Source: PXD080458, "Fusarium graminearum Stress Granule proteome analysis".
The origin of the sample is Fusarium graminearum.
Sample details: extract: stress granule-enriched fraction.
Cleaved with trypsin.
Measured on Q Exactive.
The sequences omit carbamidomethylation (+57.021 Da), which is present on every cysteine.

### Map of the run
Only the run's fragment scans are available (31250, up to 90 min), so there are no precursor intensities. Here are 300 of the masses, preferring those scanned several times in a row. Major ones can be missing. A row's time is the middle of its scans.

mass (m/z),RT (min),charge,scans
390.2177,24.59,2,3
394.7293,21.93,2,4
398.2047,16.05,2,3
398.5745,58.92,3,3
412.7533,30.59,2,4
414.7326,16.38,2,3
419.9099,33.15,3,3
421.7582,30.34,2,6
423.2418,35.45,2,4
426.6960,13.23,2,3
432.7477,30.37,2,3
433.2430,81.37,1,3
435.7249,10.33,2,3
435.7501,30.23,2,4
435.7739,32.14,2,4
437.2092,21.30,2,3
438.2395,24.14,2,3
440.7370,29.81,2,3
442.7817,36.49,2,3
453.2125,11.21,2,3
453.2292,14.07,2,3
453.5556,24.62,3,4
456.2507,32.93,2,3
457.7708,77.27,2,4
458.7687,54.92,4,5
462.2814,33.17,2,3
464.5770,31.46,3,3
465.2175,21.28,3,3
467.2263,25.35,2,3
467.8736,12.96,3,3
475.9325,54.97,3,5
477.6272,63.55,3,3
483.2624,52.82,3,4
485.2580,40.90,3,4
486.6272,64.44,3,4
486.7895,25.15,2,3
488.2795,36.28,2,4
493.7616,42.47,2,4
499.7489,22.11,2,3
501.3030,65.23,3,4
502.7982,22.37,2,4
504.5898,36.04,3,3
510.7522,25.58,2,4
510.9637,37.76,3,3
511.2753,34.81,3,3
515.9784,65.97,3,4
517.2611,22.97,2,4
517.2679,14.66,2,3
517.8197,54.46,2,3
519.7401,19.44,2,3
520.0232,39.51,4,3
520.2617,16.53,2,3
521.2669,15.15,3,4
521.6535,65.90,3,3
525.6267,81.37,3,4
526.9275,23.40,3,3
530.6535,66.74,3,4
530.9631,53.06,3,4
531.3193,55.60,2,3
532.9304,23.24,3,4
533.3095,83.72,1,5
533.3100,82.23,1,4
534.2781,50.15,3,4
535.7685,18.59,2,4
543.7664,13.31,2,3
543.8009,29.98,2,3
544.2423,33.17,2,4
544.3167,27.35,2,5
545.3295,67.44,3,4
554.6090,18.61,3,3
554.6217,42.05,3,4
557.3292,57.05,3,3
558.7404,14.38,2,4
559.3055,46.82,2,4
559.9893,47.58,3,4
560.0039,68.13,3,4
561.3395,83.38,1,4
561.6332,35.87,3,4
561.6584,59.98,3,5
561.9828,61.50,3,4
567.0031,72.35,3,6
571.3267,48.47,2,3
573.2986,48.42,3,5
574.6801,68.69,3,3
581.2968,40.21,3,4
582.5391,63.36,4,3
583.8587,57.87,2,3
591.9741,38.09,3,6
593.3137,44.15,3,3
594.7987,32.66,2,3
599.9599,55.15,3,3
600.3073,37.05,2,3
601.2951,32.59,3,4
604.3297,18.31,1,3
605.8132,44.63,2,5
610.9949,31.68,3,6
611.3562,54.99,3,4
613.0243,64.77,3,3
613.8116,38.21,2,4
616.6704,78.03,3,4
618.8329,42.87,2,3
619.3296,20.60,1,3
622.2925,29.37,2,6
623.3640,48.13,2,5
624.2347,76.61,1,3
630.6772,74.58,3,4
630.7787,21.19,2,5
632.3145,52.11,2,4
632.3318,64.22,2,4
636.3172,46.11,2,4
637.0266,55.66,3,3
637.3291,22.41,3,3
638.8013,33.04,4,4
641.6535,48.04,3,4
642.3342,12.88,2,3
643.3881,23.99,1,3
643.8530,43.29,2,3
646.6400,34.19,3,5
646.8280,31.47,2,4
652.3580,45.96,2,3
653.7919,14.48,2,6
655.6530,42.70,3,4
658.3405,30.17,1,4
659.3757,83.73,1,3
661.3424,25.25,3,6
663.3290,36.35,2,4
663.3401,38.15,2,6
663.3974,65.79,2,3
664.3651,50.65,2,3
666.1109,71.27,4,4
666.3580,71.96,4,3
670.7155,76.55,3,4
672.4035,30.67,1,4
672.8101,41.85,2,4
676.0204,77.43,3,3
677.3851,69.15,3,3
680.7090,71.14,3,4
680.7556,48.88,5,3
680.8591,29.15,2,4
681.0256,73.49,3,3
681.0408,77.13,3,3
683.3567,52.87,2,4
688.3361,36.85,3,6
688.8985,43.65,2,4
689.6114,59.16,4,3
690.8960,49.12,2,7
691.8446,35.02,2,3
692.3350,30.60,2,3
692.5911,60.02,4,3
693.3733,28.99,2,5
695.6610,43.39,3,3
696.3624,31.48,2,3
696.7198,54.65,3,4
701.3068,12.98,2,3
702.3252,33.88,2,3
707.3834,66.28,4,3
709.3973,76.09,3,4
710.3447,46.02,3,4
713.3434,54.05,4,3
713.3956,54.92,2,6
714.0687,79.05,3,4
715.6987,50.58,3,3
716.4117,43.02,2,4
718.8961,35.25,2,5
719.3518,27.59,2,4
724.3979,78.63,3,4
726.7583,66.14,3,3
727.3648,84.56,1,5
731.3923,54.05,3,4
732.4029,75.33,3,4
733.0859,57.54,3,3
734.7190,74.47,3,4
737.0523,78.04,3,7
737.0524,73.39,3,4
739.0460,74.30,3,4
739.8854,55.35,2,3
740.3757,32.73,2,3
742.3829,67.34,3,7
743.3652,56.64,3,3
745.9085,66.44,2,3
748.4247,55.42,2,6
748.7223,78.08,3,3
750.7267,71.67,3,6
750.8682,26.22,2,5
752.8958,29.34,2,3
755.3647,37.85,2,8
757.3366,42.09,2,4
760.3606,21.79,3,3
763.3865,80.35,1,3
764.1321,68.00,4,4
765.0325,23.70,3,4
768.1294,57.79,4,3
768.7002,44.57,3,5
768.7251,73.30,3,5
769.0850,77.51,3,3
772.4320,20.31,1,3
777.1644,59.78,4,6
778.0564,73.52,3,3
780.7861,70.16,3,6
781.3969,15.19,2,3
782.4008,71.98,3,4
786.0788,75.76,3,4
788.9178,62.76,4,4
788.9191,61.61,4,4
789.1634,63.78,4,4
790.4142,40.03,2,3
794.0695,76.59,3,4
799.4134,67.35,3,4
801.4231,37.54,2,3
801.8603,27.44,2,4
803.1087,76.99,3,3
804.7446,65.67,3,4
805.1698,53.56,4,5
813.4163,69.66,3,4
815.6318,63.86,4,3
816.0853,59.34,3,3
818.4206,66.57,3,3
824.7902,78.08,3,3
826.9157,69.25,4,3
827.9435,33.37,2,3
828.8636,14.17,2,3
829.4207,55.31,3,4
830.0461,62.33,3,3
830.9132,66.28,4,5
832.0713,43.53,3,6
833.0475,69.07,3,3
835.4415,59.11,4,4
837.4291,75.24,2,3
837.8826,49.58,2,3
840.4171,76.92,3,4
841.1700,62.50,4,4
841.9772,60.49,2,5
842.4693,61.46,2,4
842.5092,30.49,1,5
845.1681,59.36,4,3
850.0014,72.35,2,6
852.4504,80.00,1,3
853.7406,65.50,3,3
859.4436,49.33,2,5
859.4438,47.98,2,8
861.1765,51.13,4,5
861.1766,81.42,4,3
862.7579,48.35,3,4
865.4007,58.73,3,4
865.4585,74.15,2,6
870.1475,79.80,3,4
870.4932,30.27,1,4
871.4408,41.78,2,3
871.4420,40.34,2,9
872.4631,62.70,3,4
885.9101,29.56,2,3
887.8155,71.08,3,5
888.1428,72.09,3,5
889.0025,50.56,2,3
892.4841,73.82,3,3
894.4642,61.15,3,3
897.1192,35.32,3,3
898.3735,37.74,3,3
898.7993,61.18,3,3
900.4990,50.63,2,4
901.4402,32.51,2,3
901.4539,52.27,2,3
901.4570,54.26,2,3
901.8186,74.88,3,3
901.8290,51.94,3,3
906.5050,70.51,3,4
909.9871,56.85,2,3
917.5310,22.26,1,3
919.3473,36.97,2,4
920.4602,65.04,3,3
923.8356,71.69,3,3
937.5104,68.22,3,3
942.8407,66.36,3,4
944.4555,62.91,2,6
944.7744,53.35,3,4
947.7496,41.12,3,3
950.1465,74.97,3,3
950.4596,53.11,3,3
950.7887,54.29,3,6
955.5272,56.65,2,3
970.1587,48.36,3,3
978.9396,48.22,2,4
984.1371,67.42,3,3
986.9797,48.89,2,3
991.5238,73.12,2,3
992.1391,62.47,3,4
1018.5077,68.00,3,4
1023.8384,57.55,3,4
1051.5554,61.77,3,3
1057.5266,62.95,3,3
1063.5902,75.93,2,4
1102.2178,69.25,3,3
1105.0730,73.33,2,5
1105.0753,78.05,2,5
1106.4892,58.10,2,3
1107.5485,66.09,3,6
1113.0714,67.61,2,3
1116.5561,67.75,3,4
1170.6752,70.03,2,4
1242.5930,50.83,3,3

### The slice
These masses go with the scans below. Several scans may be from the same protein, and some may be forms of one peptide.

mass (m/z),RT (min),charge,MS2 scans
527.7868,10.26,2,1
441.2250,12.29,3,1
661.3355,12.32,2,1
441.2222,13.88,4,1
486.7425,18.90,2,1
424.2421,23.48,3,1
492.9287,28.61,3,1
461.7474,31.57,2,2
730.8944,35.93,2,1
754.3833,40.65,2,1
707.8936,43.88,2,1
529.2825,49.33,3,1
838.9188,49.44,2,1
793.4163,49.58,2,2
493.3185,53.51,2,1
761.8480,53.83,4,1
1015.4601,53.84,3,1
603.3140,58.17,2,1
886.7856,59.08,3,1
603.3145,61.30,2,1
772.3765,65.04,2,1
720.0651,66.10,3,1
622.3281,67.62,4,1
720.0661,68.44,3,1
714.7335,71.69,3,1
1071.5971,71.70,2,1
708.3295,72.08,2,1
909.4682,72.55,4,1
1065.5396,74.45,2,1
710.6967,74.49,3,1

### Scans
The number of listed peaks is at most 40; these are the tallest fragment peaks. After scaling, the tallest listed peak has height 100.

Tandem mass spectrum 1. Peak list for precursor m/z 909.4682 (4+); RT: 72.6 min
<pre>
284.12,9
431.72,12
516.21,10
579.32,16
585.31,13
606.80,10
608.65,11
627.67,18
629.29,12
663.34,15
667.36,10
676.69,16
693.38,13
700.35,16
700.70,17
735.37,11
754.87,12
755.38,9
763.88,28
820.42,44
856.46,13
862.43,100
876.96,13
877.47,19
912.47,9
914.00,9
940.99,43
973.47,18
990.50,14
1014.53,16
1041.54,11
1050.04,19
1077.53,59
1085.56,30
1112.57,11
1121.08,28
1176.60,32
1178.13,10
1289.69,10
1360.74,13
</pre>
Peptide call: no confident match

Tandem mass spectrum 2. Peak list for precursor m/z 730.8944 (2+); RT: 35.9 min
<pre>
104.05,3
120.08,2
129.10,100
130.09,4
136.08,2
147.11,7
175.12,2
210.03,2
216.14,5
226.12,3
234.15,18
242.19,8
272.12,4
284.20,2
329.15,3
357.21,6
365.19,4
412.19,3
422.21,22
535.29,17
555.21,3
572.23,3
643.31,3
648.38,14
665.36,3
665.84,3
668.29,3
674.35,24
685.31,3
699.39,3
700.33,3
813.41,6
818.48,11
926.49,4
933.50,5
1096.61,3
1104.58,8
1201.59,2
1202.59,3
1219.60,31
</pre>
Peptide call: IKDGNDGIILGMSK
Conf.: near certain
Alternative assignments: none in contention
From: NADP-dependent oxidoreductase domain-containing protein (FUG_LOCUS35082, A0A2H3FKB5, Gibberella zeae)
Explained peaks:
M immonium 104.05
y1-H2O 129.10
y1-NH3 130.09
y1 147.11
y2-H2O 216.14
y2 234.15
b2 242.19
int(GII) 284.20
b3 357.21
y3 365.19
y4 422.21
y5 535.29
b6 643.31
y6 648.38
y13-NH3++ 665.84
y13++ 674.35
b7 700.33
b8 813.41
y8 818.48
b9 926.49
y9 933.50
b11 1096.61
y11 1104.58
y12-H2O 1201.59
y12-NH3 1202.59
y12 1219.60

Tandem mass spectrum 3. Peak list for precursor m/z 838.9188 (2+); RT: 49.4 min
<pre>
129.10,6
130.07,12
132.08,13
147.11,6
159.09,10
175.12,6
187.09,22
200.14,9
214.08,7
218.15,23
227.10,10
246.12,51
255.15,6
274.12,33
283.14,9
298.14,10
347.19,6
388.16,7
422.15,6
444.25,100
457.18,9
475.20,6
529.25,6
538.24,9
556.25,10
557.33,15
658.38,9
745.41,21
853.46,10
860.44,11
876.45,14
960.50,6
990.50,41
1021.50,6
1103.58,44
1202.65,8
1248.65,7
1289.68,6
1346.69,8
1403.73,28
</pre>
Peptide call: SWGGSVINMSTLPEAK
Conf.: near certain
Alternative assignments: none in contention
From: S-methyl-5'-thioadenosine phosphorylase (FUG_LOCUS686, A0A4U9F6S7, Gibberella zeae)
Explained peaks:
y1-H2O 129.10
y1 147.11
W immonium 159.09
y2-H2O 200.14
y2 218.15
int(PE) 227.10
a2 246.12
b2 274.12
int(PEA) 298.14
y3 347.19
b4 388.16
y4 444.25
b5-H2O 457.18
b6-H2O 556.25
y5 557.33
y6 658.38
y7 745.41
y8 876.45
y9 990.50
y10 1103.58
y11 1202.65
y12 1289.68
y13 1346.69
y14 1403.73

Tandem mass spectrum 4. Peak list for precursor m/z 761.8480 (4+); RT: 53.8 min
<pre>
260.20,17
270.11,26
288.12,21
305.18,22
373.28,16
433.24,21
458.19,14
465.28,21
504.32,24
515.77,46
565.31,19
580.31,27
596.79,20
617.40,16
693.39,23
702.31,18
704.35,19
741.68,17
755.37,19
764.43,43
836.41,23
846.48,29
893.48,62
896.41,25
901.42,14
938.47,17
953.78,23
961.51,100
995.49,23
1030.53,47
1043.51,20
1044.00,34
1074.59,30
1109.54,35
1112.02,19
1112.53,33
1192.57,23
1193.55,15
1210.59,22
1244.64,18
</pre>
Peptide call: ADTANYWHGDLEYTYDVHEALFGASAK
Conf.: near certain
Alternative assignments: none in contention
From: NADP-dependent oxidoreductase domain-containing protein (FUG_LOCUS35082, A0A2H3FKB5, Gibberella zeae)
Explained peaks:
b3-H2O 270.11
b3 288.12
y3 305.18
y5 433.24
y10++ 515.77
y11++ 565.31
y6 580.31
y7 693.39
y13++ 704.35
y20+++ 741.68
y8 764.43
y15++ 836.41
y9 893.48
y10 1030.53
y19++ 1043.51
y20++ 1112.02
y20++ 13C 1112.53
y12 1244.64

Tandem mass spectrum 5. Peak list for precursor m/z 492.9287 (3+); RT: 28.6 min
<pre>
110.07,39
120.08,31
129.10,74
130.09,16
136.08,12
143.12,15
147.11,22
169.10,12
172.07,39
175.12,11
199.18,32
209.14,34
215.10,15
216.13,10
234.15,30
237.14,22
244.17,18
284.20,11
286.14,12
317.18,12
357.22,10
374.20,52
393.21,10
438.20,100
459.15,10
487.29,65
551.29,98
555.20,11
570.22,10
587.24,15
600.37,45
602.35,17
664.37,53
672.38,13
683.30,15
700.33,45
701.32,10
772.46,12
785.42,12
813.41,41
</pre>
Compared with scan 2, this peptide measures about 15.99 Da heavier. Recurring here: scan 2's b3, b7, b8, y1 and y2. Moved by the same mass: scan 2's y4 to 438.20, y5 to 551.29, y6 to 664.37.
Peptide call: IKDGNDGIILGM(+15.99)SK
Conf.: near certain
Alternative assignments: none in contention
From: NADP-dependent oxidoreductase domain-containing protein (FUG_LOCUS35082, A0A2H3FKB5, Gibberella zeae)
Explained peaks:
y1-H2O 129.10
y1-NH3 130.09
y1 147.11
y2-H2O 216.13
y2 234.15
int(GII) 284.20
int(DGI) 286.14
y3-CH4SO 317.18
b3 357.22
y4-CH4SO 374.20
y4 438.20
y5-CH4SO 487.29
y5 551.29
y6-CH4SO 600.37
y6 664.37
b7-NH3 683.30
b7 700.33
a8 785.42
b8 813.41

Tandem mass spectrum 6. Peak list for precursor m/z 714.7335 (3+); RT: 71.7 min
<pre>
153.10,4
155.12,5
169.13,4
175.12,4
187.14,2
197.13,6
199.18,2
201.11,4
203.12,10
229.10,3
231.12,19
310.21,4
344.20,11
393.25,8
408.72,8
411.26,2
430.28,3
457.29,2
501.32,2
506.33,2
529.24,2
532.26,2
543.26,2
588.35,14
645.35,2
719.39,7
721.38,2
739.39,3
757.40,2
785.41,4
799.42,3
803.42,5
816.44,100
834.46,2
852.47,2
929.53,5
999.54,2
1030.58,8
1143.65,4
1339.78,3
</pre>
Peptide call: VMIIGMGTPVLTIPMSAAALR
Conf.: near certain
Alternative assignments: none in contention
From: Enoyl reductase (ER) domain-containing protein (FUG_LOCUS251638, A0A2H3HC02, Gibberella zeae)
Explained peaks:
int(PV-CO) 169.13
y1 175.12
int(PV) 197.13
int(PM-CO) 201.11
a2 203.12
int(PM) 229.10
b2 231.12
int(PVL) 310.21
b3 344.20
y8++ 408.72
int(TPVL) 411.26
y4 430.28
b4 457.29
y5 501.32
int(PMSAAA) 529.24
y6 588.35
b6 645.35
y7 719.39
b8-H2O 785.41
y8-NH3 799.42
b8 803.42
y8 816.44
y17-H2O++ 834.46
y9 929.53
b10 999.54
y10 1030.58
y11 1143.65
y13 1339.78

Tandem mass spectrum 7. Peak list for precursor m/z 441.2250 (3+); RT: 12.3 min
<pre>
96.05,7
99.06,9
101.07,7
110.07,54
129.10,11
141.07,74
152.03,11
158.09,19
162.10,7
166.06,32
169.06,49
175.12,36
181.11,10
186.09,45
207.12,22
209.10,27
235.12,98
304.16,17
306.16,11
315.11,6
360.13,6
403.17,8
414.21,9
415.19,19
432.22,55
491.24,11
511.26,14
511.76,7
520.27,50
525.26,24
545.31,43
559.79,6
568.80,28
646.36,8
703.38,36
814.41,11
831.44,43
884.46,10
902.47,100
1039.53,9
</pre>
Peptide call: ANPHAQGTLQER
Conf.: near certain
Alternative assignments: none in contention
From: Enoyl reductase (ER) domain-containing protein (FUG_LOCUS251638, A0A2H3HC02, Gibberella zeae)
Explained peaks:
Q immonium 101.07
H immonium 110.07
a2 158.09
b2-NH3 169.06
y1 175.12
int(HA-CO) 181.11
b2 186.09
int(PH-CO) 207.12
int(HA) 209.10
int(PH) 235.12
y2 304.16
int(PHA) 306.16
b4-NH3 403.17
y3-H2O 414.21
y3-NH3 415.19
y3 432.22
b5 491.24
y9-H2O++ 511.26
y9-NH3++ 511.76
y9++ 520.27
y4 545.31
y10-H2O++ 559.79
y10++ 568.80
y5 646.36
y6 703.38
y7-NH3 814.41
y7 831.44
y8-H2O 884.46
y8 902.47
y9 1039.53

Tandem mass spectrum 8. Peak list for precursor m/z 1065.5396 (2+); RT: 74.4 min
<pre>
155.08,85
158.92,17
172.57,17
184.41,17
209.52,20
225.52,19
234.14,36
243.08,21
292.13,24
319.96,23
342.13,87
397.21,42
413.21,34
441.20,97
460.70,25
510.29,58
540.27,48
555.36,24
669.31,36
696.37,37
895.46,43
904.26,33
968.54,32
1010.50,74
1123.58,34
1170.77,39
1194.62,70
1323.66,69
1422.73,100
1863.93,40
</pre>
Peptide call: GPLPDEVVEALDQAWLYSK
Conf.: near certain
Alternative assignments: none in contention
From: NADP-dependent oxidoreductase domain-containing protein (FUG_LOCUS35082, A0A2H3FKB5, Gibberella zeae)
Explained peaks:
b2 155.08
y2 234.14
int(PDE) 342.13
y3 397.21
int(PDEV) 441.20
y4 510.29
int(PDEVV) 540.27
int(PDEVVE) 669.31
y5 696.37
y8 1010.50
y9 1123.58
y10 1194.62
y11 1323.66
y12 1422.73

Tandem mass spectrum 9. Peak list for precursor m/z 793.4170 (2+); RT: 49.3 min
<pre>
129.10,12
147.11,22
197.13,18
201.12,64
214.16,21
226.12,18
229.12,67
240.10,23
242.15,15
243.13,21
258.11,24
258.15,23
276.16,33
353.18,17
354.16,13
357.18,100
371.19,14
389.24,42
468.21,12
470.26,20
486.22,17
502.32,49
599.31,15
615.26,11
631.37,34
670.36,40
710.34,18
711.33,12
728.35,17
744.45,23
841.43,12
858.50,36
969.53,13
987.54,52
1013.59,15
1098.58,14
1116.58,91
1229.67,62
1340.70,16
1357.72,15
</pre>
Peptide call: VEQLEENLELLEK
Conf.: near certain
Alternative assignments: none in contention
From: NADP-dependent oxidoreductase domain-containing protein (FUG_LOCUS35082, A0A2H3FKB5, Gibberella zeae)
Explained peaks:
y1-H2O 129.10
y1 147.11
a2 201.12
int(QL-CO) 214.16
b2 229.12
int(EQ-H2O) 240.10
int(QL) 242.15
int(LE) 243.13
int(EQ) 258.11
y2-H2O 258.15
y2 276.16
int(EQL-H2O) 353.18
b3 357.18
int(EQL) 371.19
y3 389.24
b4 470.26
int(LEEN) 486.22
y4 502.32
b5 599.31
y5 631.37
y11-H2O++ 670.36
b6-H2O 710.34
b6-NH3 711.33
b6 728.35
y6 744.45
y7 858.50
y8-H2O 969.53
y8 987.54
y9-H2O 1098.58
y9 1116.58
y10 1229.67
y11-NH3 1340.70
y11 1357.72

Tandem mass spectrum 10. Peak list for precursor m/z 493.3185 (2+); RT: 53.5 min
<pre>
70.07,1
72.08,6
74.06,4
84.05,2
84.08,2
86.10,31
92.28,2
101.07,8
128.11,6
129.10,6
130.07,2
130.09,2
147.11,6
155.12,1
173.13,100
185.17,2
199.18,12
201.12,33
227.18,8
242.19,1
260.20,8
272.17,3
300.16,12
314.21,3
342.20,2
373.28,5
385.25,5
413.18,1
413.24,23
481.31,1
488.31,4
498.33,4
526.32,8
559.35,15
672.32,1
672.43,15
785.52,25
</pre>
Peptide call: TVIIADILK
Conf.: near certain
Alternative assignments: none in contention
From: Enoyl reductase (ER) domain-containing protein (FUG_LOCUS251638, A0A2H3HC02, Gibberella zeae)
Explained peaks:
V immonium 72.08
a1 74.06
K-NH3 immonium 84.08
L/I immonium 86.10
y1-H2O 129.10
y1-NH3 130.09
y1 147.11
a2 173.13
int(II-CO) 199.18
b2 201.12
int(II) 227.18
y2-H2O 242.19
y2 260.20
int(IAD) 300.16
b3 314.21
int(DIL) 342.20
y3 373.28
int(IIAD) 413.24
y4 488.31
b5 498.33
y5 559.35
y6 672.43
y7 785.52

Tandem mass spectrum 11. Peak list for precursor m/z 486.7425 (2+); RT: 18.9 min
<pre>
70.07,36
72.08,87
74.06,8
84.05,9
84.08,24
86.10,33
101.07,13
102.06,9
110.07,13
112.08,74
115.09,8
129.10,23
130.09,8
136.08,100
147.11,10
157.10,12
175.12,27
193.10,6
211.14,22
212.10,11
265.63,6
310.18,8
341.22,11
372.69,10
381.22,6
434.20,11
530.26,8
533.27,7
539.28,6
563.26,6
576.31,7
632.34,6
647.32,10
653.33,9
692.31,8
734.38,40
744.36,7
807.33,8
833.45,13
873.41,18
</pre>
Peptide call: VGYNSAAYK
Conf.: near certain
Alternative assignments: none in contention
From: Glycosyltransferase family 69 protein (FUG_LOCUS145438, A0A4E9DXH6, Gibberella zeae)
Explained peaks:
V immonium 72.08
K-NH3 immonium 84.08
a2 129.10
y1-NH3 130.09
Y immonium 136.08
y1 147.11
b2 157.10
y2 310.18
y3 381.22
b4 434.20
y5 539.28
y6 653.33
y8 873.41

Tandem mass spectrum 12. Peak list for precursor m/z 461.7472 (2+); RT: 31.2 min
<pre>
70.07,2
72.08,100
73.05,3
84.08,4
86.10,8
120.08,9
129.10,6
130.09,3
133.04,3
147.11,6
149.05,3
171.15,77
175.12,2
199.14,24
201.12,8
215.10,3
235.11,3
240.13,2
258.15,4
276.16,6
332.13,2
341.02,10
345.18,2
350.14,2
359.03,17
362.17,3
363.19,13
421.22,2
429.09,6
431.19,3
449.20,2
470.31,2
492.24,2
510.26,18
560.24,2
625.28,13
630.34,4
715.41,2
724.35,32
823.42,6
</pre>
Peptide call: VVVDFSEK
Conf.: near certain
Alternative assignments: none in contention
From: Enoyl reductase (ER) domain-containing protein (FUG_LOCUS251638, A0A2H3HC02, Gibberella zeae)
Explained peaks:
V immonium 72.08
K-NH3 immonium 84.08
F immonium 120.08
y1-H2O 129.10
y1-NH3 130.09
y1 147.11
a2 171.15
b2 199.14
int(VD) 215.10
int(FS) 235.11
y2-H2O 258.15
y2 276.16
int(DFS-H2O) 332.13
y3-H2O 345.18
int(DFS) 350.14
int(VDF) 362.17
y3 363.19
int(VDFS) 449.20
y4-H2O 492.24
y4 510.26
y5 625.28
y6 724.35
y7 823.42

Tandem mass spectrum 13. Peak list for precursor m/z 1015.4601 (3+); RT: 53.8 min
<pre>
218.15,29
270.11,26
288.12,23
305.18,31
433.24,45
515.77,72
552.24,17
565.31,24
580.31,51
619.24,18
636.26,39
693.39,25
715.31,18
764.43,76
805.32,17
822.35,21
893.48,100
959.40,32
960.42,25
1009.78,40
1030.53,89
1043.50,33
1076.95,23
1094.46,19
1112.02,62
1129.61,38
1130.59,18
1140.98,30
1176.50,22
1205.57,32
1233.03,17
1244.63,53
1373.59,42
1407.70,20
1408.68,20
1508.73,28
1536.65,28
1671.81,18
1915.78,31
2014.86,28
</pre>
The same neutral mass as scan 4, at another charge and at about the same time. Recurring here: that scan's y8, y9, y10, y10++, y11++, y12, y19++ and y20++.
Peptide call: ADTANYWHGDLEYTYDVHEALFGASAK
Conf.: near certain
Alternative assignments: none in contention
From: NADP-dependent oxidoreductase domain-containing protein (FUG_LOCUS35082, A0A2H3FKB5, Gibberella zeae)
Explained peaks:
y2 218.15
b3-H2O 270.11
b3 288.12
y3 305.18
y5 433.24
y10++ 515.77
y11++ 565.31
y6 580.31
b6-NH3 619.24
b6 636.26
y7 693.39
y8 764.43
b7-NH3 805.32
b7 822.35
y9 893.48
b8 959.40
precursor-NH3+++ 1009.78
y10 1030.53
y19++ 1043.50
y20++ 1112.02
y11 1129.61
b19++ 1140.98
b20++ 1176.50
b21++ 1233.03
y12 1244.63
b12 1373.59
y13 1407.70
y14 1508.73
b13 1536.65
y15 1671.81
b16 1915.78
b17 2014.86

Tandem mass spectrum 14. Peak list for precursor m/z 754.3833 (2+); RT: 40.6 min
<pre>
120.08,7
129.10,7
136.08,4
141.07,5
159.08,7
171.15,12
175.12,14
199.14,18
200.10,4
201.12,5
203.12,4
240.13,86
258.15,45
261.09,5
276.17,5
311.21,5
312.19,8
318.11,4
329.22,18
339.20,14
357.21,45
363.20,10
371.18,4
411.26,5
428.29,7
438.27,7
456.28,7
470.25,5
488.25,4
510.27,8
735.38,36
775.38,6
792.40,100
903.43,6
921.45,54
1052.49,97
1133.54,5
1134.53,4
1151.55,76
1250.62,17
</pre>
Peptide call: GTVVVMEGPQFSTR
Conf.: near certain
Alternative assignments: none in contention
From: S-methyl-5'-thioadenosine phosphorylase (FUG_LOCUS686, A0A4U9F6S7, Gibberella zeae)
Explained peaks:
F immonium 120.08
b2-H2O 141.07
b2 159.08
int(VV-CO) 171.15
y1 175.12
int(VV) 199.14
int(TV) 201.12
b3-H2O 240.13
b3 258.15
int(ME) 261.09
y2 276.17
int(MEG) 318.11
a4 329.22
b4-H2O 339.20
b4 357.21
y3 363.20
a5 428.29
b5-H2O 438.27
b5 456.28
y4 510.27
y6 735.38
y7-NH3 775.38
y7 792.40
y8-H2O 903.43
y8 921.45
y9 1052.49
y10-H2O 1133.54
y10-NH3 1134.53
y10 1151.55
y11 1250.62

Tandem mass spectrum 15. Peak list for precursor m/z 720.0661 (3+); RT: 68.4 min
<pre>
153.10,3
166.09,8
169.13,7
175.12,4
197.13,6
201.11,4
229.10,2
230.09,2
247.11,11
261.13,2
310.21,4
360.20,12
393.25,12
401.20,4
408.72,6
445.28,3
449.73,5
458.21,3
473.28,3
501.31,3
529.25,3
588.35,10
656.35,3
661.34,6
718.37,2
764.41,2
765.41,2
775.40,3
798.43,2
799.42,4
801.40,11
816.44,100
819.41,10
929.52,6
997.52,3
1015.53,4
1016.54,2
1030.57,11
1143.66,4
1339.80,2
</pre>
Compared with scan 6, the neutral mass is about 16.00 Da heavier. The peaks in common include scan 6's y1, y5, y6, y8, y8++, y9, y10 and y11. Shifted by that mass: that scan's b2 to 247.11, b3 to 360.20, b4 to 473.28, b6 to 661.34, b8 to 819.41.
Peptide call: VM(+15.99)IIGMGTPVLTIPMSAAALR
Conf.: near certain
Alternative assignments: none in contention
From: Enoyl reductase (ER) domain-containing protein (FUG_LOCUS251638, A0A2H3HC02, Gibberella zeae)
Explained peaks:
int(PV-CO) 169.13
y1 175.12
int(PV) 197.13
b2-H2O 229.10
b2 247.11
int(M(+15.99)I) 261.13
int(PVL) 310.21
b3 360.20
y8++ 408.72
a4 445.28
int(PMSAA) 458.21
b4 473.28
y5 501.31
int(PMSAAA) 529.25
y6 588.35
b6 661.34
b7 718.37
y8-H2O 798.43
y8-NH3 799.42
b8-H2O 801.40
y8 816.44
b8 819.41
y9 929.52
b10-H2O 997.52
b10 1015.53
y10 1030.57
y11 1143.66

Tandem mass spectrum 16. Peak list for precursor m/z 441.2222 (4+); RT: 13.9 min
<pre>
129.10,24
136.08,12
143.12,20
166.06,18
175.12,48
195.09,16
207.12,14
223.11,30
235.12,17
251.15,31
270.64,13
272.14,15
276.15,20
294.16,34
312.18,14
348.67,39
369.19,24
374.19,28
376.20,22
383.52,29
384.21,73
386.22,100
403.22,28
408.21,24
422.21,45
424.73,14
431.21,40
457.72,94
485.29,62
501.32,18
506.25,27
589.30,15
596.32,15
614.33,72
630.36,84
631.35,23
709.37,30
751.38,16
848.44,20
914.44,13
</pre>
Peptide call: HGVHHQFAPHEVPNR
Conf.: near certain
Alternative assignments: none in contention
From: S-methyl-5'-thioadenosine phosphorylase (FUG_LOCUS686, A0A4U9F6S7, Gibberella zeae)
Explained peaks:
y1 175.12
b2 195.09
int(PH-CO) 207.12
int(PH) 235.12
y2-NH3 272.14
b3-H2O 276.15
b3 294.16
b6++ 348.67
y3-NH3 369.19
y6++ 376.20
b10+++ 383.52
y3 386.22
a4 403.22
b7++ 422.21
y7++ 424.73
b4 431.21
b8++ 457.72
y4 485.29
b9++ 506.25
y10-NH3++ 589.30
y5-H2O 596.32
y5 614.33
y6 751.38
y7 848.44
b8 914.44

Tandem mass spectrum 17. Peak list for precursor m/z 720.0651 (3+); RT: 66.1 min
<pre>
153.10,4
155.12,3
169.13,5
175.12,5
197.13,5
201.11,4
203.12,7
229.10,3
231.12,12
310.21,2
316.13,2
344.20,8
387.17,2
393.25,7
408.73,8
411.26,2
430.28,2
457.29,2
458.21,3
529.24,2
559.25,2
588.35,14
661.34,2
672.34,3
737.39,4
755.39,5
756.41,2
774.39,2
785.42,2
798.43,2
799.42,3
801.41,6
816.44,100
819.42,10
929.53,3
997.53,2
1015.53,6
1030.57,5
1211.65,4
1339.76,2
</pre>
The same precursor as scan 15, but 2 min earlier. A modification may sit on another residue here, which would move the fragments between the two sites. Shared peaks include that scan's b8, b10, y1, y6, y8, y8++, y9 and y10.
Peptide call: VMIIGM(+15.99)GTPVLTIPMSAAALR
Conf.: near certain
Alternative assignments: none in contention
From: Enoyl reductase (ER) domain-containing protein (FUG_LOCUS251638, A0A2H3HC02, Gibberella zeae)
Explained peaks:
int(PV-CO) 169.13
y1 175.12
int(PV) 197.13
int(PM-CO) 201.11
a2 203.12
int(PM) 229.10
b2 231.12
int(PVL) 310.21
int(PMS) 316.13
b3 344.20
int(PMSA) 387.17
y8++ 408.73
int(TPVL) 411.26
y4 430.28
b4 457.29
int(PMSAA) 458.21
int(PMSAAA) 529.24
y6 588.35
b6 661.34
y8-H2O 798.43
y8-NH3 799.42
b8-H2O 801.41
y8 816.44
b8 819.42
y9 929.53
b10-H2O 997.53
b10 1015.53
y10 1030.57
b12-H2O 1211.65

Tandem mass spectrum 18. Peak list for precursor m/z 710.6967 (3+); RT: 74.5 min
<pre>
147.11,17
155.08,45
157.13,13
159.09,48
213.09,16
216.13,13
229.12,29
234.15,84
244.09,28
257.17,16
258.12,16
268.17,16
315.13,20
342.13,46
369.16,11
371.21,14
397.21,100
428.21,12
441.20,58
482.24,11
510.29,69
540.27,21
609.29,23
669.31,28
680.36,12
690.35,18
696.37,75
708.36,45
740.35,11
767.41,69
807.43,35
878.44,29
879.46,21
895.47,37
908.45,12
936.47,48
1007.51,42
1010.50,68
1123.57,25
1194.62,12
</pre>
The same neutral mass as scan 8, at another charge and at about the same time. The peaks in common include that scan's b2, y2, y3, y4, y5, y8 and y10.
Peptide call: GPLPDEVVEALDQAWLYSK
Conf.: near certain
Alternative assignments: none in contention
From: NADP-dependent oxidoreductase domain-containing protein (FUG_LOCUS35082, A0A2H3FKB5, Gibberella zeae)
Explained peaks:
y1 147.11
b2 155.08
W immonium 159.09
int(PD) 213.09
y2-H2O 216.13
int(EV) 229.12
y2 234.15
int(DQ) 244.09
int(AW) 258.12
b3 268.17
int(DQA) 315.13
int(PDE) 342.13
int(AWL) 371.21
y3 397.21
int(ALDQ) 428.21
int(PDEV) 441.20
y4 510.29
int(PDEVV) 540.27
b6 609.29
int(PDEVVE) 669.31
a7 680.36
b7-H2O 690.35
y5 696.37
b7 708.36
y6 767.41
b8 807.43
y7-NH3 878.44
y7 895.47
b9 936.47
b10 1007.51
y8 1010.50
y10 1194.62

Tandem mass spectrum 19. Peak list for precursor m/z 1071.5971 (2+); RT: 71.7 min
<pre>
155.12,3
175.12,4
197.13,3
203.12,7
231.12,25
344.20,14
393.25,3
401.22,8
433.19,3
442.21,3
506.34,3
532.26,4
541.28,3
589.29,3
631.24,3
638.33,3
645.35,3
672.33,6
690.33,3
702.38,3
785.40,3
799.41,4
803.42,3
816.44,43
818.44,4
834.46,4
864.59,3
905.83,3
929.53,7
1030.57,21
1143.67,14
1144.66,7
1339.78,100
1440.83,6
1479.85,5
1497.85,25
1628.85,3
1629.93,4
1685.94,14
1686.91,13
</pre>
The same neutral mass as scan 6, at another charge and at about the same time. Shared peaks include that scan's b3, b6, b8, y1, y8, y9, y10 and y13.
Peptide call: VMIIGMGTPVLTIPMSAAALR
Conf.: near certain
Alternative assignments: none in contention
From: Enoyl reductase (ER) domain-containing protein (FUG_LOCUS251638, A0A2H3HC02, Gibberella zeae)
Explained peaks:
y1 175.12
int(PV) 197.13
a2 203.12
b2 231.12
b3 344.20
b6 645.35
b8-H2O 785.40
y8-NH3 799.41
b8 803.42
y8 816.44
y17-H2O++ 834.46
y9 929.53
y10 1030.57
y13 1339.78
y14 1440.83
y15-H2O 1479.85
y15 1497.85

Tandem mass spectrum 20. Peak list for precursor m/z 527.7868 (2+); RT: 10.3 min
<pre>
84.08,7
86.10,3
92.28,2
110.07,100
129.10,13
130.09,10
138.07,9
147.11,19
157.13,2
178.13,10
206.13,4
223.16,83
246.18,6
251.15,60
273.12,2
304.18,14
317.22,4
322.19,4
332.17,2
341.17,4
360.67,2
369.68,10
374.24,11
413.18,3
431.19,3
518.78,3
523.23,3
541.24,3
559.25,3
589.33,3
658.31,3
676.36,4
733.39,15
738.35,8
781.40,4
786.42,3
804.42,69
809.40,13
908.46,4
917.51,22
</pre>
Peptide call: HLAGSSQGAVK
Conf.: near certain
Alternative assignments: none in contention
From: S-methyl-5'-thioadenosine phosphorylase (FUG_LOCUS686, A0A4U9F6S7, Gibberella zeae)
Explained peaks:
K-NH3 immonium 84.08
L/I immonium 86.10
H immonium 110.07
y1-H2O 129.10
y1-NH3 130.09
y1 147.11
a2 223.16
y2 246.18
b2 251.15
int(SQG) 273.12
b3-H2O 304.18
y3 317.22
b3 322.19
b7-H2O++ 332.17
b7++ 341.17
b8-H2O++ 360.67
b8++ 369.68
y4 374.24
precursor-H2O++ 518.78
y6 589.33
y7 676.36
y8 733.39
b8 738.35
a9 781.40
y9-H2O 786.42
y9 804.42
b9 809.40
b10 908.46
y10 917.51

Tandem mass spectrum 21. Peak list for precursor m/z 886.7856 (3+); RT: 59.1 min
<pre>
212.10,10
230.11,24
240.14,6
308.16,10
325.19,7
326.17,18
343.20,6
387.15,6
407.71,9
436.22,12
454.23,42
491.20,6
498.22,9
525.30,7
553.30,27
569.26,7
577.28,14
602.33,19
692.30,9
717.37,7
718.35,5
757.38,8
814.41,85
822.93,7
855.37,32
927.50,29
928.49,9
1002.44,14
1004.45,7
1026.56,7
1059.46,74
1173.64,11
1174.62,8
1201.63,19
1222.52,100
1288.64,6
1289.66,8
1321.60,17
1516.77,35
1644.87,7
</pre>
Peptide call: SAVGSLQEEIKPMDFVLPDQAIDR
Conf.: very likely
Alternative assignments: none in contention
From: S-methyl-5'-thioadenosine phosphorylase (FUG_LOCUS686, A0A4U9F6S7, Gibberella zeae)
Explained peaks:
b3-H2O 240.14
int(LPD) 326.17
y7++ 407.71
int(LPDQ) 454.23
int(PMDF) 491.20
y5 602.33
y6 717.37
y7 814.41
y14++ 822.93
y8 927.50
y9 1026.56
y10 1173.64
y11 1288.64
y13 1516.77
y14 1644.87

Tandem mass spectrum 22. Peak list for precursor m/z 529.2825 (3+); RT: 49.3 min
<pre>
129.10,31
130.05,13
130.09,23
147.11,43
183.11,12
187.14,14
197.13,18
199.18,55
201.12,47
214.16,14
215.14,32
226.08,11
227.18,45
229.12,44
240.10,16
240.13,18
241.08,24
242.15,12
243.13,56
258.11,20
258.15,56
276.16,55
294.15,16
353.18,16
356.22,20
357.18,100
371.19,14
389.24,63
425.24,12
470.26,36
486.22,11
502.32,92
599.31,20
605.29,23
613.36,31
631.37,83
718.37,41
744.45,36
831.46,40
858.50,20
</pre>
Same neutral mass as scan 9, in a different charge state and at about the same time. Recurring here: that scan's b5, y1, y2, y3, y4, y5, y6 and y7.
Peptide call: VEQLEENLELLEK
Conf.: near certain
Alternative assignments: none in contention
From: NADP-dependent oxidoreductase domain-containing protein (FUG_LOCUS35082, A0A2H3FKB5, Gibberella zeae)
Explained peaks:
y1-H2O 129.10
y1-NH3 130.09
y1 147.11
int(LL-CO) 199.18
a2 201.12
int(QL-CO) 214.16
int(LE-CO) 215.14
int(LL) 227.18
b2 229.12
int(EQ-H2O) 240.10
int(QL) 242.15
int(LE) 243.13
int(EQ) 258.11
y2-H2O 258.15
y2 276.16
int(EQL-H2O) 353.18
int(LEL) 356.22
b3 357.18
int(EQL) 371.19
y3 389.24
b4 470.26
int(LEEN) 486.22
y4 502.32
b5 599.31
y5-H2O 613.36
y5 631.37
y6 744.45
y7 858.50

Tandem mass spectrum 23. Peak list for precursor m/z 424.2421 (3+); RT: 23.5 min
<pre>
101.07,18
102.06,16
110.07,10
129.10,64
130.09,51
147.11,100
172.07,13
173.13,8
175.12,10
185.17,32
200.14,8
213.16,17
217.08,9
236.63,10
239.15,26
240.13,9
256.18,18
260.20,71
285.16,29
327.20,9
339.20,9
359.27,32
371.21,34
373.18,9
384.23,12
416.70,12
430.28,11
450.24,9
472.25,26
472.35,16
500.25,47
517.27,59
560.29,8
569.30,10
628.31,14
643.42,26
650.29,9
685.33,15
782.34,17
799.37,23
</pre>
Peptide call: VRDEQGNLVIK
Conf.: near certain
Alternative assignments: none in contention
From: Enoyl reductase (ER) domain-containing protein (FUG_LOCUS251638, A0A2H3HC02, Gibberella zeae)
Explained peaks:
Q immonium 101.07
E immonium 102.06
y1-H2O 129.10
y1-NH3 130.09
y1 147.11
int(GN) 172.07
int(LV-CO) 185.17
int(LV) 213.16
b2-NH3 239.15
b2 256.18
y2 260.20
int(GNL) 285.16
int(NLV) 327.20
y3 359.27
b3 371.21
int(GNLV) 384.23
a4 472.25
y4 472.35
b4 500.25
b5 628.31
y6 643.42
b6 685.33
b7-NH3 782.34
b7 799.37

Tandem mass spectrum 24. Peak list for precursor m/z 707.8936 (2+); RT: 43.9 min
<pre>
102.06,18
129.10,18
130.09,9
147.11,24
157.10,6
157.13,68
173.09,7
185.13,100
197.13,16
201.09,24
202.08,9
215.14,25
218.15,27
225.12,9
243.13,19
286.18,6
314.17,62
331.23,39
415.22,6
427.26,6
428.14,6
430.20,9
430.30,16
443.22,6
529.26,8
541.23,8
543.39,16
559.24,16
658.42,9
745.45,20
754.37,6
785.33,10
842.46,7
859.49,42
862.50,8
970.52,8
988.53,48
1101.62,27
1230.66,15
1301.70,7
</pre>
Peptide call: LAELENSDLVLAK
Conf.: near certain
Alternative assignments: none in contention
From: S-methyl-5'-thioadenosine phosphorylase (FUG_LOCUS686, A0A4U9F6S7, Gibberella zeae)
Explained peaks:
E immonium 102.06
y1-H2O 129.10
y1-NH3 130.09
y1 147.11
a2 157.13
int(AE-CO) 173.09
b2 185.13
int(AE) 201.09
int(NS) 202.08
int(EL-CO) 215.14
y2 218.15
int(EL-H2O) 225.12
int(EL) 243.13
a3 286.18
b3 314.17
y3 331.23
int(SDLV) 415.22
b4 427.26
int(NSDL) 430.20
y4 430.30
int(AELE) 443.22
y5 543.39
y6 658.42
y7 745.45
y8-NH3 842.46
y8 859.49
y9-H2O 970.52
y9 988.53
y10 1101.62
y11 1230.66
y12 1301.70

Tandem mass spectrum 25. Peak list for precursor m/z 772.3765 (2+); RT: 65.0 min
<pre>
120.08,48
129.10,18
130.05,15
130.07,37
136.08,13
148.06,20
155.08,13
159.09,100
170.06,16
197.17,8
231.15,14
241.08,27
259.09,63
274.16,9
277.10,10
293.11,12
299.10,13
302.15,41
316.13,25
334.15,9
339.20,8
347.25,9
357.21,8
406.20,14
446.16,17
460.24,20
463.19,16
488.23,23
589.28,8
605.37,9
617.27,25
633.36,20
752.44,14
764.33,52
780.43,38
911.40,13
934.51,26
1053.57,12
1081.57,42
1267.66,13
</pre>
Peptide call: KVEYLFPGFWEE
Conf.: near certain
Alternative assignments: none in contention
From: S-methyl-5'-thioadenosine phosphorylase (FUG_LOCUS686, A0A4U9F6S7, Gibberella zeae)
Explained peaks:
F immonium 120.08
y1-H2O 130.05
Y immonium 136.08
y1 148.06
int(PG) 155.08
W immonium 159.09
y2-H2O 259.09
y2 277.10
int(EY) 293.11
int(FPG) 302.15
int(WE) 316.13
int(FW) 334.15
b3-H2O 339.20
b3 357.21
int(EYL) 406.20
y3 463.19
int(PGFW) 488.23
a5 605.37
int(PGFWE) 617.27
b5 633.36
y6 764.33
b6 780.43
y7 911.40
b8 934.51
a9 1053.57
b9 1081.57
b10 1267.66

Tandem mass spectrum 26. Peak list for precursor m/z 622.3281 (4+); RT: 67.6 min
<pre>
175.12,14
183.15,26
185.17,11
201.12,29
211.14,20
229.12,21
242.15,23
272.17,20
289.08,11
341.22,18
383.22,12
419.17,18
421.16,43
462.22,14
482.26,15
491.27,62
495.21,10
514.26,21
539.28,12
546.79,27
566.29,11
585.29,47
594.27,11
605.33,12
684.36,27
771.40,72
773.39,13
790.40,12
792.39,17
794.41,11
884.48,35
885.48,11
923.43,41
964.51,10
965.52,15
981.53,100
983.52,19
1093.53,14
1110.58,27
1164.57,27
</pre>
Peptide call: MPEHVTLDLGALVEPLSVAMHAR
Conf.: near certain
Alternative assignments: none in contention
From: Enoyl reductase (ER) domain-containing protein (FUG_LOCUS251638, A0A2H3HC02, Gibberella zeae)
Explained peaks:
y1 175.12
int(PL-CO) 183.15
int(VT) 201.12
int(PL) 211.14
int(LD) 229.12
int(LGA) 242.15
int(GALV) 341.22
y3 383.22
b8++ 462.22
y9-H2O++ 482.26
y9++ 491.27
b4 495.21
y4 514.26
y10-H2O++ 546.79
y5 585.29
b5 594.27
y11++ 605.33
y6 684.36
y7 771.40
b7-H2O 790.40
y8 884.48
b8 923.43
y9-NH3 964.51
y9 981.53
b10 1093.53
y10 1110.58
b11 1164.57

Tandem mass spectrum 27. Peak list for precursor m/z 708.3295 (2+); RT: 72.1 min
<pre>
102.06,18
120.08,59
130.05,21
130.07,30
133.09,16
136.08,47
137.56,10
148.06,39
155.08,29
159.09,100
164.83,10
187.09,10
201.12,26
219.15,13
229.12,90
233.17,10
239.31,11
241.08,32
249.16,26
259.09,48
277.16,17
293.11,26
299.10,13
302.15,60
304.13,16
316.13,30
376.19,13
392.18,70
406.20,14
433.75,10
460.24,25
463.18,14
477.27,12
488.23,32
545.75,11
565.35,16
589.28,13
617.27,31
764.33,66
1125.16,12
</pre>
Compared with scan 25, this peptide measures about 128.09 Da lighter. Recurring here: that scan's y1, y3 and y6. Shifted by that mass: that scan's b3 to 229.12 (b2 here).
Peptide call: VEYLFPGFWEE
Conf.: likely
Alternative assignments: none in contention
From: S-methyl-5'-thioadenosine phosphorylase (FUG_LOCUS686, A0A4U9F6S7, Gibberella zeae), if the peptide is right
Explained peaks:
E immonium 102.06
F immonium 120.08
y1-H2O 130.05
Y immonium 136.08
y1 148.06
int(PG) 155.08
W immonium 159.09
a2 201.12
b2 229.12
int(YL-CO) 249.16
y2-H2O 259.09
int(YL) 277.16
int(EY) 293.11
int(FPG) 302.15
int(WE) 316.13
b3 392.18
int(EYL) 406.20
y3 463.18
int(PGFW) 488.23
int(PGFWE) 617.27
y6 764.33

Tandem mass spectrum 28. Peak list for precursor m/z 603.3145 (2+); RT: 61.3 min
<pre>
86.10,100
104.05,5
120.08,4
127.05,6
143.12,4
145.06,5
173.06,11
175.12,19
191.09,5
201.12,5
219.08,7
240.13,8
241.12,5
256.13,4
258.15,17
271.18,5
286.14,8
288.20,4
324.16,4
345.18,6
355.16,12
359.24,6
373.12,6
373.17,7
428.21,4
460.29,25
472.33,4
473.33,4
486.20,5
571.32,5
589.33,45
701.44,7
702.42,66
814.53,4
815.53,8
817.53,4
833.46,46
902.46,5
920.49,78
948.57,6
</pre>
Peptide call: N(+0.98)GLSMLETALR
Conf.: near certain
Alternative assignments: none in contention
From: NADP-dependent oxidoreductase domain-containing protein (FUG_LOCUS35082, A0A2H3FKB5, Gibberella zeae)
Explained peaks:
L/I immonium 86.10
M immonium 104.05
a2 145.06
b2 173.06
y1 175.12
int(SM-CO) 191.09
int(LS) 201.12
int(SM) 219.08
a3 258.15
y2-NH3 271.18
b3 286.14
y2 288.20
a4 345.18
b4-H2O 355.16
y3 359.24
b4 373.17
y4 460.29
b5-H2O 486.20
y5-H2O 571.32
y5 589.33
y6 702.42
y7 833.46
y8 920.49

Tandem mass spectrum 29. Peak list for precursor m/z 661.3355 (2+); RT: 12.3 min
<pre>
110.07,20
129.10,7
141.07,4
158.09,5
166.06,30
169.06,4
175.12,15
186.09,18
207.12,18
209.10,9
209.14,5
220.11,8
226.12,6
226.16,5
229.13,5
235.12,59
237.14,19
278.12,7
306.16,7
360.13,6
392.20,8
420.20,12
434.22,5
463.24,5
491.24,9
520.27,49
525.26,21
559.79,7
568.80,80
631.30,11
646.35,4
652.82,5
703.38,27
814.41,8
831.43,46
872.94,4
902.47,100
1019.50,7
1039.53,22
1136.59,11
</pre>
The same neutral mass as scan 7, at another charge and at about the same time. The peaks in common include scan 7's y1, y5, y6, y7, y8, y9, y9++ and y10++.
Peptide call: ANPHAQGTLQER
Conf.: near certain
Alternative assignments: none in contention
From: Enoyl reductase (ER) domain-containing protein (FUG_LOCUS251638, A0A2H3HC02, Gibberella zeae)
Explained peaks:
H immonium 110.07
a2 158.09
b2-NH3 169.06
y1 175.12
b2 186.09
int(PH-CO) 207.12
int(HA) 209.10
int(PH) 235.12
int(PHA) 306.16
a4 392.20
b4 420.20
int(PHAQ) 434.22
a5 463.24
b5 491.24
y9++ 520.27
y10-H2O++ 559.79
y10++ 568.80
y5 646.35
precursor-NH3++ 652.82
y6 703.38
y7-NH3 814.41
y7 831.43
y8 902.47
y9 1039.53
y10 1136.59

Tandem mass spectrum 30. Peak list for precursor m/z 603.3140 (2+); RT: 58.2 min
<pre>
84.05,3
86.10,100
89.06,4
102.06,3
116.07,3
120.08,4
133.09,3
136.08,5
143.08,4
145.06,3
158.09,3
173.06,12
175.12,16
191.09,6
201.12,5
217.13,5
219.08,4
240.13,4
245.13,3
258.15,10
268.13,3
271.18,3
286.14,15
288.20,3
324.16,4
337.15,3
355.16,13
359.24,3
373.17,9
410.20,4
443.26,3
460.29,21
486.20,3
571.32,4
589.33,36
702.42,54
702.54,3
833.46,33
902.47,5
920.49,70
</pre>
The same precursor as scan 28, but 3 min earlier. Recurring here: scan 28's y1, y2, y3, y4, y5, y6, y7 and y8.
Peptide call: N(+0.98)GLSMLETALR
Conf.: near certain
Alternative assignments: none in contention
From: NADP-dependent oxidoreductase domain-containing protein (FUG_LOCUS35082, A0A2H3FKB5, Gibberella zeae)
Explained peaks:
E-H2O immonium 84.05
L/I immonium 86.10
E immonium 102.06
a2 145.06
y1-NH3 158.09
b2 173.06
y1 175.12
int(SM-CO) 191.09
int(LS) 201.12
int(SM) 219.08
int(ML) 245.13
a3 258.15
b3-H2O 268.13
y2-NH3 271.18
b3 286.14
y2 288.20
b4-H2O 355.16
y3 359.24
b4 373.17
y4-NH3 443.26
y4 460.29
b5-H2O 486.20
y5-H2O 571.32
y5 589.33
y6 702.42
y7 833.46
y8-H2O 902.47
y8 920.49

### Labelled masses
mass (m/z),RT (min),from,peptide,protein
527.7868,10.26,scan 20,HLAGSSQGAVK,S-methyl-5'-thioadenosine phosphorylase (A0A4U9F6S7)
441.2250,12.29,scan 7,ANPHAQGTLQER,Enoyl reductase (ER) domain-containing protein (A0A2H3HC02)
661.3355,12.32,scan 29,ANPHAQGTLQER,Enoyl reductase (ER) domain-containing protein (A0A2H3HC02)
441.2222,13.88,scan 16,HGVHHQFAPHEVPNR,S-methyl-5'-thioadenosine phosphorylase (A0A4U9F6S7)
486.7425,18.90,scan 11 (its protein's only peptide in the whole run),VGYNSAAYK,Glycosyltransferase family 69 protein (A0A4E9DXH6) (rests on one peptide)
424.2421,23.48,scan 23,VRDEQGNLVIK,Enoyl reductase (ER) domain-containing protein (A0A2H3HC02)
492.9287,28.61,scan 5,IKDGNDGIILGM(+15.99)SK,NADP-dependent oxidoreductase domain-containing protein (A0A2H3FKB5)
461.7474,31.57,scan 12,VVVDFSEK,Enoyl reductase (ER) domain-containing protein (A0A2H3HC02)
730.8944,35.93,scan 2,IKDGNDGIILGMSK,NADP-dependent oxidoreductase domain-containing protein (A0A2H3FKB5)
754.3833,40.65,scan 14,GTVVVMEGPQFSTR,S-methyl-5'-thioadenosine phosphorylase (A0A4U9F6S7)
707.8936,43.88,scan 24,LAELENSDLVLAK,S-methyl-5'-thioadenosine phosphorylase (A0A4U9F6S7)
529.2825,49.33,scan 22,VEQLEENLELLEK,NADP-dependent oxidoreductase domain-containing protein (A0A2H3FKB5)
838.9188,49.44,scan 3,SWGGSVINMSTLPEAK,S-methyl-5'-thioadenosine phosphorylase (A0A4U9F6S7)
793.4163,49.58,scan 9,VEQLEENLELLEK,NADP-dependent oxidoreductase domain-containing protein (A0A2H3FKB5)
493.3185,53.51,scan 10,TVIIADILK,Enoyl reductase (ER) domain-containing protein (A0A2H3HC02)
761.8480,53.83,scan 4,ADTANYWHGDLEYTYDVHEALFGASAK,NADP-dependent oxidoreductase domain-containing protein (A0A2H3FKB5)
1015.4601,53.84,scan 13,ADTANYWHGDLEYTYDVHEALFGASAK,NADP-dependent oxidoreductase domain-containing protein (A0A2H3FKB5)
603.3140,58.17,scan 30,N(+0.98)GLSMLETALR,NADP-dependent oxidoreductase domain-containing protein (A0A2H3FKB5)
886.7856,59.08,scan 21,SAVGSLQEEIKPMDFVLPDQAIDR,S-methyl-5'-thioadenosine phosphorylase (A0A4U9F6S7)
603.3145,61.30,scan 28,N(+0.98)GLSMLETALR,NADP-dependent oxidoreductase domain-containing protein (A0A2H3FKB5)
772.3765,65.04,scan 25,KVEYLFPGFWEE,S-methyl-5'-thioadenosine phosphorylase (A0A4U9F6S7)
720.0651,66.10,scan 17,VMIIGM(+15.99)GTPVLTIPMSAAALR,Enoyl reductase (ER) domain-containing protein (A0A2H3HC02)
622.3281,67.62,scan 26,MPEHVTLDLGALVEPLSVAMHAR,Enoyl reductase (ER) domain-containing protein (A0A2H3HC02)
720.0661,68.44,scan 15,VM(+15.99)IIGMGTPVLTIPMSAAALR,Enoyl reductase (ER) domain-containing protein (A0A2H3HC02)
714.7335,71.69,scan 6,VMIIGMGTPVLTIPMSAAALR,Enoyl reductase (ER) domain-containing protein (A0A2H3HC02)
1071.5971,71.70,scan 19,VMIIGMGTPVLTIPMSAAALR,Enoyl reductase (ER) domain-containing protein (A0A2H3HC02)
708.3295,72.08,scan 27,VEYLFPGFWEE (uncertain),"S-methyl-5'-thioadenosine phosphorylase (A0A4U9F6S7), if the peptide is right"
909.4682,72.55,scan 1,unlabelled,-
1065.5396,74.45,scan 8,GPLPDEVVEALDQAWLYSK,NADP-dependent oxidoreductase domain-containing protein (A0A2H3FKB5)
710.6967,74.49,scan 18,GPLPDEVVEALDQAWLYSK,NADP-dependent oxidoreductase domain-containing protein (A0A2H3FKB5)

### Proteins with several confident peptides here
- Scans 2, 4, 5, 8, 9, 13, 18, 22, 28 and 30: 5 peptides of NADP-dependent oxidoreductase domain-containing protein (FUG_LOCUS35082, A0A2H3FKB5, Gibberella zeae). These scans cover residues 261-271 and 281-353 of its 353 residues.
- Scans 3, 14, 16, 20, 21, 24 and 25: 7 peptides of S-methyl-5'-thioadenosine phosphorylase (FUG_LOCUS686, A0A4U9F6S7, Gibberella zeae). These scans cover residues 63-77, 95-118, 168-181, 189-204, 258-281 and 296-307 of its 307 residues. Scan 27 may belong here too.
- Scans 6, 7, 10, 12, 15, 17, 19, 23, 26 and 29: 6 peptides of Enoyl reductase (ER) domain-containing protein (FUG_LOCUS251638, A0A2H3HC02, Gibberella zeae). These scans cover residues 122-133, 144-166, 200-208, 287-307 and 362-380 of its 380 residues.